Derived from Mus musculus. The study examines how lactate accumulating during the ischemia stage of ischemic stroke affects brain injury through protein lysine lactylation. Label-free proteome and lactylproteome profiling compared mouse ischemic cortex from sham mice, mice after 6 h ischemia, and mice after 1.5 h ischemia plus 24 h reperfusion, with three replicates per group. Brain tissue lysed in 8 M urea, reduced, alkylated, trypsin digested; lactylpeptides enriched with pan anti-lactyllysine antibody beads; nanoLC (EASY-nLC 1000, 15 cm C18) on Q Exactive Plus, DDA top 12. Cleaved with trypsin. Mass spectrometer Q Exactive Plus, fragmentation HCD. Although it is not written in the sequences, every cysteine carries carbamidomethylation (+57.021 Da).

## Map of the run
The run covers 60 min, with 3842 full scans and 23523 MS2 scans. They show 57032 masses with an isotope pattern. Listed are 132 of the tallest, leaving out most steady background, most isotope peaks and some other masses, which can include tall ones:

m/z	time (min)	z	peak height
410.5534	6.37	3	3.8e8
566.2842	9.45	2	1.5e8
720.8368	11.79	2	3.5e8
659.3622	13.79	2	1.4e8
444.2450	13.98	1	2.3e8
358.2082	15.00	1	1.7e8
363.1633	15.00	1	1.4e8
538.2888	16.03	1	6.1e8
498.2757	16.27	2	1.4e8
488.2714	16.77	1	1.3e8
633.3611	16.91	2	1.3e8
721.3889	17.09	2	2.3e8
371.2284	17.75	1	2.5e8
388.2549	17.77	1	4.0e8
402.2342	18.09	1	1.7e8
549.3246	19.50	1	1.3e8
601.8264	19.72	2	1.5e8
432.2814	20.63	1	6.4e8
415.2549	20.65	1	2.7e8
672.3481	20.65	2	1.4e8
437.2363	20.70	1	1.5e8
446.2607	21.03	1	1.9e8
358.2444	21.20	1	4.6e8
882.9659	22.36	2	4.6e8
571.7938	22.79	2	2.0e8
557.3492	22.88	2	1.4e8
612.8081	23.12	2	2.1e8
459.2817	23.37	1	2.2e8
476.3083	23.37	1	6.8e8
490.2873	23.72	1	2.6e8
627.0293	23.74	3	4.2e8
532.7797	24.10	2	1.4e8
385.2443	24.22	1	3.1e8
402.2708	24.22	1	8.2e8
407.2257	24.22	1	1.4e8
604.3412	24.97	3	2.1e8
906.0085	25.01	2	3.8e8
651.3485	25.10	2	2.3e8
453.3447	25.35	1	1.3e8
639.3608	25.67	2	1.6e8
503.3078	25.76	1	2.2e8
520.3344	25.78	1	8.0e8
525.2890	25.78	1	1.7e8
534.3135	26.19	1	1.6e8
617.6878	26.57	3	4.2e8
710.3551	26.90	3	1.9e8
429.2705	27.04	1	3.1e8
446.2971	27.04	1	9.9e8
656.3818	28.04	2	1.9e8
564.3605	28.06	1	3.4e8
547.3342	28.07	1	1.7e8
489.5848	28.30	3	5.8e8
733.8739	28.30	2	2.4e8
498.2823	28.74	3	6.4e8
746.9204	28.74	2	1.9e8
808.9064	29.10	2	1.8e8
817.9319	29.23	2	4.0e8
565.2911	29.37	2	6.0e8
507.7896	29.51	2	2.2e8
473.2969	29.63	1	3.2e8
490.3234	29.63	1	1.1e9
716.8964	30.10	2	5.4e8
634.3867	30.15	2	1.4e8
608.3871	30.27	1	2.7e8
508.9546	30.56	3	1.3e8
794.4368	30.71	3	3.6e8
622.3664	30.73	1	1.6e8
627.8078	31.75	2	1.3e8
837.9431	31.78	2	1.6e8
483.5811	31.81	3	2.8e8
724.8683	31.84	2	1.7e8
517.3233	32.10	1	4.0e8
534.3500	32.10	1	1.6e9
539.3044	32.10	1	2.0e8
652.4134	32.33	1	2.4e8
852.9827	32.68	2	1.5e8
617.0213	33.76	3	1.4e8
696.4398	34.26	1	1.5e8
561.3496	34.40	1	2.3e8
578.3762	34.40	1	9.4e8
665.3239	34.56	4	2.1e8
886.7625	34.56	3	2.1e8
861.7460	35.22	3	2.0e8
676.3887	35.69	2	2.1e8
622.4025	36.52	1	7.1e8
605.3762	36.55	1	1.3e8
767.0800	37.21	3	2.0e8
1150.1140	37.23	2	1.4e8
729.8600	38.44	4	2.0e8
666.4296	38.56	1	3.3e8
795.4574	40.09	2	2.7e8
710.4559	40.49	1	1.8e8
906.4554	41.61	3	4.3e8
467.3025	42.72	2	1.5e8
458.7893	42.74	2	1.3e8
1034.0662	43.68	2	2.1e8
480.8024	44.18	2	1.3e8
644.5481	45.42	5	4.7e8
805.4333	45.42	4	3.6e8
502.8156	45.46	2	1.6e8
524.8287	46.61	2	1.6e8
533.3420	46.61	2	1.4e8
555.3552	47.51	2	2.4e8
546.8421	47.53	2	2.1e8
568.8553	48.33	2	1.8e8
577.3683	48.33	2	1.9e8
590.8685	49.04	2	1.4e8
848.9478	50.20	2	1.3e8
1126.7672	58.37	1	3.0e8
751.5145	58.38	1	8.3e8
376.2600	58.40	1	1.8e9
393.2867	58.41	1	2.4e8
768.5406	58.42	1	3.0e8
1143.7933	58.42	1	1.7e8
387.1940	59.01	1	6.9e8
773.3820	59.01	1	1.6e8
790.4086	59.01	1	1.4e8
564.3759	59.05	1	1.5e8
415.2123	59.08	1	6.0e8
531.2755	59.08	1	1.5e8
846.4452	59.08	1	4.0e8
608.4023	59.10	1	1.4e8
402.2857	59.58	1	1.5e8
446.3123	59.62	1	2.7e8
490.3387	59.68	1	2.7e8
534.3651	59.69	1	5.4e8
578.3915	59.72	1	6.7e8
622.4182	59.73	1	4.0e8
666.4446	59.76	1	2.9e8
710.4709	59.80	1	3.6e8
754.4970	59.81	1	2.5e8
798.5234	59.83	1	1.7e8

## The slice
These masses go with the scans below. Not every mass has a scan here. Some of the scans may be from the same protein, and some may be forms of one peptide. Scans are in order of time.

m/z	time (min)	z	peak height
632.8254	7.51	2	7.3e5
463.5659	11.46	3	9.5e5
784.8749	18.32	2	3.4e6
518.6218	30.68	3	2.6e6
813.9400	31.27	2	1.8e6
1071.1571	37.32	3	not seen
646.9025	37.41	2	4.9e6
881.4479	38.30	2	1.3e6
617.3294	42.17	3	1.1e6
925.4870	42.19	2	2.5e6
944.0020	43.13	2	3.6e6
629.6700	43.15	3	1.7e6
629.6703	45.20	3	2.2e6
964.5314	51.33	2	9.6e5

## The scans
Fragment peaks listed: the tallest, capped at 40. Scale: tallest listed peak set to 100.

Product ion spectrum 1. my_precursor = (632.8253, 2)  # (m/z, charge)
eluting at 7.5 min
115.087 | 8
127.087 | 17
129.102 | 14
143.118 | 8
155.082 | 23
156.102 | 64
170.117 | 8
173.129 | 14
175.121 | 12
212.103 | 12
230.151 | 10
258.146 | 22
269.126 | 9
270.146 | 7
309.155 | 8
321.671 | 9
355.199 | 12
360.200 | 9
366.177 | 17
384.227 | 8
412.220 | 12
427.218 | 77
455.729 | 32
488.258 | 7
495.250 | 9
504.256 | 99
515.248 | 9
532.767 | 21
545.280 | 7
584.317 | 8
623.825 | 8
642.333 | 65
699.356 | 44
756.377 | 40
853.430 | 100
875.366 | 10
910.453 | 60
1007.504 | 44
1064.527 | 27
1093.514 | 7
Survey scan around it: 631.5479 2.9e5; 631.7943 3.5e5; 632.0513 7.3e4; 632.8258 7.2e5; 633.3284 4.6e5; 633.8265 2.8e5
Candidate peptides:
  K(+72.02)GPGPGGPGGAGGAR (high, 90%)
Peak labels: {"127.09": "GP-CO internal", "155.08": "GP internal", "173.13": "a1", "175.12": "y1", "212.10": "GPG internal", "230.15": "a2", "258.15": "b2", "269.13": "GPGG internal", "309.16": "GPGP internal", "321.67": "y8 2+", "355.20": "b3", "360.20": "y4", "366.18": "PGPGG internal", "384.23": "a4", "412.22": "b4", "427.22": "y11 2+", "455.73": "y12 2+", "488.26": "y6", "504.26": "y13 2+", "532.77": "y14 2+", "545.28": "y7", "623.83": "precursor-H2O 2+", "642.33": "y8", "699.36": "y9", "756.38": "y10", "853.43": "y11", "910.45": "y12", "1007.50": "y13", "1064.53": "y14"}

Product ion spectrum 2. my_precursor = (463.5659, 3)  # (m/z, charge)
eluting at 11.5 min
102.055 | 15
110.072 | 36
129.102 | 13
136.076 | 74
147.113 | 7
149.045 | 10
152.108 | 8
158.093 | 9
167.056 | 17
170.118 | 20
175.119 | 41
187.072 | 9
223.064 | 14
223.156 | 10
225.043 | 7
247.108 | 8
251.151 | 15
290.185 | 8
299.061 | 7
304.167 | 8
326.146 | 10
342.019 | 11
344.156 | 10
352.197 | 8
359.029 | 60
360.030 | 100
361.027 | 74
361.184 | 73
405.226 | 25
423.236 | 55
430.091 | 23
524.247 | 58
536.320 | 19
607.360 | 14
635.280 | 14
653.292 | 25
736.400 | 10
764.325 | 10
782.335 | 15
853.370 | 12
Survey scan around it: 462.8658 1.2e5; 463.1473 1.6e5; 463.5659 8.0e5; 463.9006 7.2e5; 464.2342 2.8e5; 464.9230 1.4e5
Candidate peptides:
  AK(+86.04)HLAEEYGER (high, 90%)
Peak labels: {"102.06": "imm. E", "110.07": "imm. H", "136.08": "imm. Y", "158.09": "y1-NH3", "175.12": "y1", "187.07": "GE internal", "223.16": "HL-CO internal", "251.15": "HL internal", "344.16": "y3-NH3", "352.20": "K(+86.04)H internal", "361.18": "y3", "405.23": "b3-H2O", "423.24": "b3", "524.25": "y4", "536.32": "b4", "607.36": "b5", "635.28": "y5-H2O", "653.29": "y5", "736.40": "b6", "764.33": "y6-H2O", "782.34": "y6", "853.37": "y7"}

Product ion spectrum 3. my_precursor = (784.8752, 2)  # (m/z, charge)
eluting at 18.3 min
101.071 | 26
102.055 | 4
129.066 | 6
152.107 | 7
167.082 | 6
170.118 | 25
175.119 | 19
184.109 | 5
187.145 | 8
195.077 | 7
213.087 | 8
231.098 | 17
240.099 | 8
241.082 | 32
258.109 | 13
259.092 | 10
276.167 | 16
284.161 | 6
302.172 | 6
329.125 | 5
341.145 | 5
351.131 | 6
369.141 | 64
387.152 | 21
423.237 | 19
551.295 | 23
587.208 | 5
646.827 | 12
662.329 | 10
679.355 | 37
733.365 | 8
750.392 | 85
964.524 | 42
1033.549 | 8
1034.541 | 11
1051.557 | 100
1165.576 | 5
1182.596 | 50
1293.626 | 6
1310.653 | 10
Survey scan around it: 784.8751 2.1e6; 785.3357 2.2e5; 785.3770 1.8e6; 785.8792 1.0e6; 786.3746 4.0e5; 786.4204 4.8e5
Candidate peptides:
  EEQMSK(+86.04)AQQFTR (high, 90%)
Peak labels: {"101.07": "imm. Q", "102.06": "a1", "175.12": "y1", "231.10": "a2", "240.10": "EQ-H2O internal", "241.08": "b2-H2O", "258.11": "EQ internal", "259.09": "b2", "276.17": "y2", "284.16": "SK(+86.04)-H2O internal", "302.17": "SK(+86.04) internal", "369.14": "b3-H2O", "387.15": "b3", "423.24": "y3", "551.30": "y4", "646.83": "y10-H2O 2+", "662.33": "y5-NH3", "679.36": "y5", "733.37": "y6-NH3", "750.39": "y6", "964.52": "y7", "1033.55": "y8-H2O", "1051.56": "y8", "1165.58": "y9-NH3", "1182.60": "y9", "1293.63": "y10-NH3", "1310.65": "y10"}

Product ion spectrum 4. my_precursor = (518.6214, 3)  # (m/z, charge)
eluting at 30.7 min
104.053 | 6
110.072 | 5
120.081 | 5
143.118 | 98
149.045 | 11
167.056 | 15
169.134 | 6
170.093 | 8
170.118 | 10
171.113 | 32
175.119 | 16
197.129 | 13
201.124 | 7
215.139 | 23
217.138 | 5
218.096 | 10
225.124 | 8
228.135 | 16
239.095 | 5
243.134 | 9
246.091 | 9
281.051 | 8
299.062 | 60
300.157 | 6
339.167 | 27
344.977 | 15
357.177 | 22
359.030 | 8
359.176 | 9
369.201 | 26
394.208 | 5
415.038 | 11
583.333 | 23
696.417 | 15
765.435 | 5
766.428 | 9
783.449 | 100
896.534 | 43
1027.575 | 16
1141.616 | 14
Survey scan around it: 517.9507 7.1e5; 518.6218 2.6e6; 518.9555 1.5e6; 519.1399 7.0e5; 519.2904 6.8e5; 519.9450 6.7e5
Candidate peptides:
  AVELNMISLK(+86.04)GHR (high, 90%)
Peak labels: {"104.05": "imm. M", "110.07": "imm. H", "143.12": "a2", "171.11": "b2", "175.12": "y1", "201.12": "IS internal", "215.14": "EL-CO internal", "218.10": "NM-CO internal", "225.12": "EL-H2O internal", "228.14": "LN internal", "243.13": "EL internal", "246.09": "NM internal", "300.16": "b3", "339.17": "ELN-H2O internal", "357.18": "ELN internal", "359.18": "LNM internal", "369.20": "y3", "583.33": "y4", "696.42": "y5", "765.44": "y6-H2O", "766.43": "y6-NH3", "783.45": "y6", "896.53": "y7", "1027.58": "y8", "1141.62": "y9"}

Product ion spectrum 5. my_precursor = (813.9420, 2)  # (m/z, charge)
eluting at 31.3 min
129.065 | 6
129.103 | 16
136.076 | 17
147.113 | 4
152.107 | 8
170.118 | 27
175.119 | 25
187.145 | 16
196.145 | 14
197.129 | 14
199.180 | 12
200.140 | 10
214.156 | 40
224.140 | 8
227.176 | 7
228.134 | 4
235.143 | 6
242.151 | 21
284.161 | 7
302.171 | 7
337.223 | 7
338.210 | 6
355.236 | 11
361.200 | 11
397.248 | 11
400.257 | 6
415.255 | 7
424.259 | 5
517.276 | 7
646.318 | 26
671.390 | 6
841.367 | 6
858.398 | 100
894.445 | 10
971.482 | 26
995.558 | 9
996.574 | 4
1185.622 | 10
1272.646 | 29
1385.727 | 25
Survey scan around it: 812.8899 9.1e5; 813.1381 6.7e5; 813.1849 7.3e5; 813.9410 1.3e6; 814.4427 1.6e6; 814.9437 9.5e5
Candidate peptides:
  QILSK(+86.04)IPDEINDR (high, 90%)
Peak labels: {"175.12": "y1", "199.18": "IL-CO internal", "200.14": "IN-CO internal", "214.16": "a2", "224.14": "b2-H2O", "227.18": "IL internal", "228.13": "IN internal", "242.15": "b2", "284.16": "SK(+86.04)-H2O internal", "302.17": "SK(+86.04) internal", "337.22": "b3-H2O", "338.21": "b3-NH3", "355.24": "b3", "397.25": "LSK(+86.04)-H2O internal", "415.26": "LSK(+86.04) internal", "424.26": "b4-H2O", "517.28": "y4", "646.32": "y5", "841.37": "y7-NH3", "858.40": "y7", "971.48": "y8", "1185.62": "y9", "1272.65": "y10", "1385.73": "y11"}

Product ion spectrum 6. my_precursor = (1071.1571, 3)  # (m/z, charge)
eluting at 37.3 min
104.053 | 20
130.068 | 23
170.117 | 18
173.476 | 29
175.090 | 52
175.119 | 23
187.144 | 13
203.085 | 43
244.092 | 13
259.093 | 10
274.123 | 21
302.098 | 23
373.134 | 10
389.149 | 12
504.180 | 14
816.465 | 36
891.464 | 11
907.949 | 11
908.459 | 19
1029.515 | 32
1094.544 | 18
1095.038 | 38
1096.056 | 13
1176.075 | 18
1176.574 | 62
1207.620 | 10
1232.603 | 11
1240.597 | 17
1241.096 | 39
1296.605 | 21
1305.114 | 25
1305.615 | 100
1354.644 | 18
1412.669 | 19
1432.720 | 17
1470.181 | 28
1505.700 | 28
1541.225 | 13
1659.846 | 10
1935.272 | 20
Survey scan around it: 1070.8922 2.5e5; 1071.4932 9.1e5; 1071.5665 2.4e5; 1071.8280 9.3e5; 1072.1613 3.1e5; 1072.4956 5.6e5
Candidate peptides:
  MAADDVEEYMIERPEPEFQDLNEK(+86.04)AR (very low, 30%)
  something unlisted (moderate, 70%)
Peak labels: {"104.05": "imm. M", "175.09": "a2", "175.12": "y1", "203.09": "b2", "274.12": "b3", "302.10": "ADD internal", "373.13": "AADD internal", "389.15": "b4", "504.18": "b5", "816.47": "y6", "907.95": "y14 2+", "1094.54": "y17 2+", "1095.04": "y17 2+ isotope", "1176.08": "y18 2+", "1240.60": "y19 2+", "1241.10": "y19 2+ isotope", "1296.61": "y20-NH3 2+", "1305.11": "y20 2+", "1354.64": "y21 2+", "1432.72": "y11"}

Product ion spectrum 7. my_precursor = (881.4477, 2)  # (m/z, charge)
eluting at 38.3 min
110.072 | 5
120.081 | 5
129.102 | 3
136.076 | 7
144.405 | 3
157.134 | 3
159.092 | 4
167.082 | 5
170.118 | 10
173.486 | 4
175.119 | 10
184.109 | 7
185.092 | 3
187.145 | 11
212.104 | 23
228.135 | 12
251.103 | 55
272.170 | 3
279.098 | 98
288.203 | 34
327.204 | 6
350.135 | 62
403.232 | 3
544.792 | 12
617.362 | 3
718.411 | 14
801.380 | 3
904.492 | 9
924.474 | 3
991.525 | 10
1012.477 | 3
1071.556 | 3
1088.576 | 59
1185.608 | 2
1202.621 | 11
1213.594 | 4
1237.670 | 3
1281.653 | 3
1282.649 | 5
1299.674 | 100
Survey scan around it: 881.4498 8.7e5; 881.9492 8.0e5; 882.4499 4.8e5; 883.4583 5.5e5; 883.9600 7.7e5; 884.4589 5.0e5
Candidate peptides:
  DYALPNPSWTK(+86.04)DLR (high, 90%)
Peak labels: {"136.08": "imm. Y", "159.09": "imm. W", "167.08": "PS-H2O internal", "175.12": "y1", "184.11": "PN-CO internal", "185.09": "PS internal", "212.10": "PN internal", "251.10": "a2", "279.10": "b2", "288.20": "y2", "350.14": "b3", "403.23": "y3", "544.79": "y8 2+", "617.36": "y4", "718.41": "y5", "801.38": "PSWTK(+86.04)D internal", "904.49": "y6", "991.53": "y7", "1071.56": "y8-NH3", "1088.58": "y8", "1202.62": "y9", "1281.65": "y10-H2O", "1282.65": "y10-NH3", "1299.67": "y10"}

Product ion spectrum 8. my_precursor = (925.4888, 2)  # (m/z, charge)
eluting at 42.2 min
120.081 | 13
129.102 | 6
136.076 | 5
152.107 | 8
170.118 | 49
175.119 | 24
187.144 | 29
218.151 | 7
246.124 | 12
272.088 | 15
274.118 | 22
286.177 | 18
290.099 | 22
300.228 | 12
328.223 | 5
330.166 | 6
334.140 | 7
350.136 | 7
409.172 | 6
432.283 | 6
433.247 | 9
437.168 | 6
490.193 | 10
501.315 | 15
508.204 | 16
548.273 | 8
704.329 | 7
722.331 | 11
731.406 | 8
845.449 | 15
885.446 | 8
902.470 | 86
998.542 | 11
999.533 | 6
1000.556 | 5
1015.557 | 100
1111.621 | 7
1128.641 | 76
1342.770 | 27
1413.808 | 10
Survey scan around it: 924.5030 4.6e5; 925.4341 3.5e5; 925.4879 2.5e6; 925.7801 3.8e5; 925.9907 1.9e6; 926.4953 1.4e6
Candidate peptides:
  SSDFAK(+86.04)IIGNTENLVR (high, 90%)
Peak labels: {"120.08": "imm. F", "175.12": "y1", "272.09": "b3-H2O", "286.18": "AK(+86.04) internal", "290.10": "b3", "300.23": "K(+86.04)I-CO internal", "328.22": "K(+86.04)I internal", "334.14": "DFA internal", "350.14": "SDF internal", "409.17": "a4", "433.25": "FAK(+86.04) internal", "437.17": "b4", "490.19": "b5-H2O", "501.32": "y4", "508.20": "b5", "548.27": "DFAK(+86.04) internal", "704.33": "b6-H2O", "722.33": "b6", "731.41": "y6", "845.45": "y7", "885.45": "y8-NH3", "902.47": "y8", "1015.56": "y9", "1111.62": "y10-NH3", "1128.64": "y10", "1342.77": "y11", "1413.81": "y12"}

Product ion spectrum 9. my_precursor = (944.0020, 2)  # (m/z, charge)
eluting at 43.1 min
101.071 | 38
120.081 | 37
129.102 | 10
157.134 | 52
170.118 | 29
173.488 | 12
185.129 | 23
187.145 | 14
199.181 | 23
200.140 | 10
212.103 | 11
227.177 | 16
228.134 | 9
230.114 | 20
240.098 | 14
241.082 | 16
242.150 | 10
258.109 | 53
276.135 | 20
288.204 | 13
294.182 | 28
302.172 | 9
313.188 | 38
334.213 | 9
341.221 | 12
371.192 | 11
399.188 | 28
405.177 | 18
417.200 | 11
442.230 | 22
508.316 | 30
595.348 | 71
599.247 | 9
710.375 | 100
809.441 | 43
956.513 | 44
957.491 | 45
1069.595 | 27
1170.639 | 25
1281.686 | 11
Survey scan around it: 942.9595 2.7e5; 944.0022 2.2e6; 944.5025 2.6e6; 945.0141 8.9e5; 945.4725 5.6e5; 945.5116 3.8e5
Candidate peptides:
  AIQEFQTLFVDSK(+86.04)FK (high, 90%)
Peak labels: {"101.07": "imm. Q", "120.08": "imm. F", "129.10": "y1-H2O", "157.13": "a2", "185.13": "b2", "212.10": "QT-H2O internal", "230.11": "QT internal", "240.10": "QE-H2O internal", "242.15": "IQ internal", "258.11": "QE internal", "276.14": "FQ internal", "294.18": "y2", "302.17": "SK(+86.04) internal", "313.19": "b3", "371.19": "IQE internal", "399.19": "DSK(+86.04)-H2O internal", "405.18": "QEF internal", "417.20": "DSK(+86.04) internal", "442.23": "b4", "508.32": "y3", "595.35": "y4", "710.38": "y5", "809.44": "y6", "956.51": "y7", "1069.60": "y8", "1170.64": "y9", "1281.69": "y10-NH3"}

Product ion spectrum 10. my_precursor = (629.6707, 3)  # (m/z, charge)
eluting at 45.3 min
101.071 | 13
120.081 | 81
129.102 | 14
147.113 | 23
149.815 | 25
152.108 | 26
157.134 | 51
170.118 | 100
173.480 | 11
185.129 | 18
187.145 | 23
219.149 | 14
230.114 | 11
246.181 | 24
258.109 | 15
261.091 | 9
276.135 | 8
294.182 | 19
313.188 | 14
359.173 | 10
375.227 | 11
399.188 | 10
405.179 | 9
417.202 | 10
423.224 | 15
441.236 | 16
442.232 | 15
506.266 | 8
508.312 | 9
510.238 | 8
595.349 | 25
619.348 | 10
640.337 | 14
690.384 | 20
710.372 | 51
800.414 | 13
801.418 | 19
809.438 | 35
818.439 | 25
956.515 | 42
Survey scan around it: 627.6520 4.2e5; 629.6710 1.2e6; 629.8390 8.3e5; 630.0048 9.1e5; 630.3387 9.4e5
The same neutral mass as scan 9, at another charge, but 2 min later. Shared peaks include that scan's b3, b4, y2, y3, y4, y5, y6 and y7.
Candidate peptides:
  AIQEFQTLFVDSK(+86.04)FK (high, 90%)
Peak labels: {"101.07": "imm. Q", "120.08": "imm. F", "129.10": "y1-H2O", "147.11": "y1", "157.13": "a2", "185.13": "b2", "230.11": "QT internal", "258.11": "QE internal", "276.14": "FQ internal", "294.18": "y2", "313.19": "b3", "399.19": "DSK(+86.04)-H2O internal", "405.18": "QEF internal", "417.20": "DSK(+86.04) internal", "442.23": "b4", "508.31": "y3", "595.35": "y4", "710.37": "y5", "809.44": "y6", "956.52": "y7"}

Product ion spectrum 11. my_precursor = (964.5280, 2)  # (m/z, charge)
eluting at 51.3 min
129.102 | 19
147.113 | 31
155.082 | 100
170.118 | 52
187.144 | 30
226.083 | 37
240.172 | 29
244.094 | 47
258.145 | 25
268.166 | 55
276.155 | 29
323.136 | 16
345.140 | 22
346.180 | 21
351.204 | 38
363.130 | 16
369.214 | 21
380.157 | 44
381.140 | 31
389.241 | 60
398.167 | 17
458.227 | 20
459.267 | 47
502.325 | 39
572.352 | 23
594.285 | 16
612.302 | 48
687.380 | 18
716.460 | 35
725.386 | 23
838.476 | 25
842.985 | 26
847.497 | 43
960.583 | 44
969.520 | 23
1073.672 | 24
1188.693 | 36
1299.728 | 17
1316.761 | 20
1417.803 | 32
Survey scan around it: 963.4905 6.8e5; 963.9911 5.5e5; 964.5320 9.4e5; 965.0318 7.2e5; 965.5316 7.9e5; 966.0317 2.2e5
Candidate peptides:
  ENPGLTQDIIMK(+86.04)ILEK (high, 90%)
Peak labels: {"129.10": "y1-H2O", "147.11": "y1", "155.08": "PG internal", "226.08": "b2-H2O", "244.09": "b2", "258.15": "y2-H2O", "268.17": "PGL internal", "276.16": "y2", "323.14": "b3-H2O", "345.14": "TQD internal", "346.18": "MK(+86.04) internal", "369.21": "PGLT internal", "380.16": "b4-H2O", "381.14": "b4-NH3", "389.24": "y3", "398.17": "b4", "458.23": "LTQD internal", "459.27": "IMK(+86.04) internal", "502.33": "y4", "572.35": "IIMK(+86.04) internal", "594.29": "b6-H2O", "612.30": "b6", "716.46": "y5", "842.99": "y14 2+", "847.50": "y6", "960.58": "y7", "1073.67": "y8", "1188.69": "y9", "1299.73": "y10-NH3", "1316.76": "y10", "1417.80": "y11"}

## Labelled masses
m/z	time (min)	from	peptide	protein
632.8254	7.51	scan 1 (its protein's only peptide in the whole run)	K(+72.02)GPGPGGPGGAGGAR	Nrgn (rests on one peptide)
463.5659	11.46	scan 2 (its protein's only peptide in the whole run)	AK(+86.04)HLAEEYGER	Wdr44 (rests on one peptide)
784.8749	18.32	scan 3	EEQMSK(+86.04)AQQFTR	Them4
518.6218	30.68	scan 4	AVELNMISLK(+86.04)GHR	Psat1
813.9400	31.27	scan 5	QILSK(+86.04)IPDEINDR	Pdcd10
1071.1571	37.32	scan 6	MAADDVEEYMIERPEPEFQDLNEK(+86.04)AR (only a guess)	Pdcd10, if the peptide is right
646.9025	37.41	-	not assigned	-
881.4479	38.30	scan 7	DYALPNPSWTK(+86.04)DLR	Them4
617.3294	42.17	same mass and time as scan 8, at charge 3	SSDFAK(+86.04)IIGNTENLVR	Psat1
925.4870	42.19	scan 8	SSDFAK(+86.04)IIGNTENLVR	Psat1
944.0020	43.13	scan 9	AIQEFQTLFVDSK(+86.04)FK	Them4
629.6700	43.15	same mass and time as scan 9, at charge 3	AIQEFQTLFVDSK(+86.04)FK	Them4
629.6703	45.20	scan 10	AIQEFQTLFVDSK(+86.04)FK	Them4
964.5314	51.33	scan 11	ENPGLTQDIIMK(+86.04)ILEK	Pdcd10

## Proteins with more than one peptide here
- Scans 3, 7, 9 and 10: 3 peptides of Acyl-coenzyme A thioesterase THEM4 (Them4, Q3UUI3). These scans cover residues 36-49, 77-91 and 93-104 of its 230 residues.
- Scans 4 and 8: 2 peptides of Phosphoserine aminotransferase (Psat1, Q99K85). These scans cover residues 46-61 and 324-336 of its 370 residues.
- Scans 5 and 11: 2 peptides of Programmed cell death protein 10 (Pdcd10, Q8VE70). These scans cover residues 54-69 and 112-124 of its 212 residues. Scan 6 may belong here too.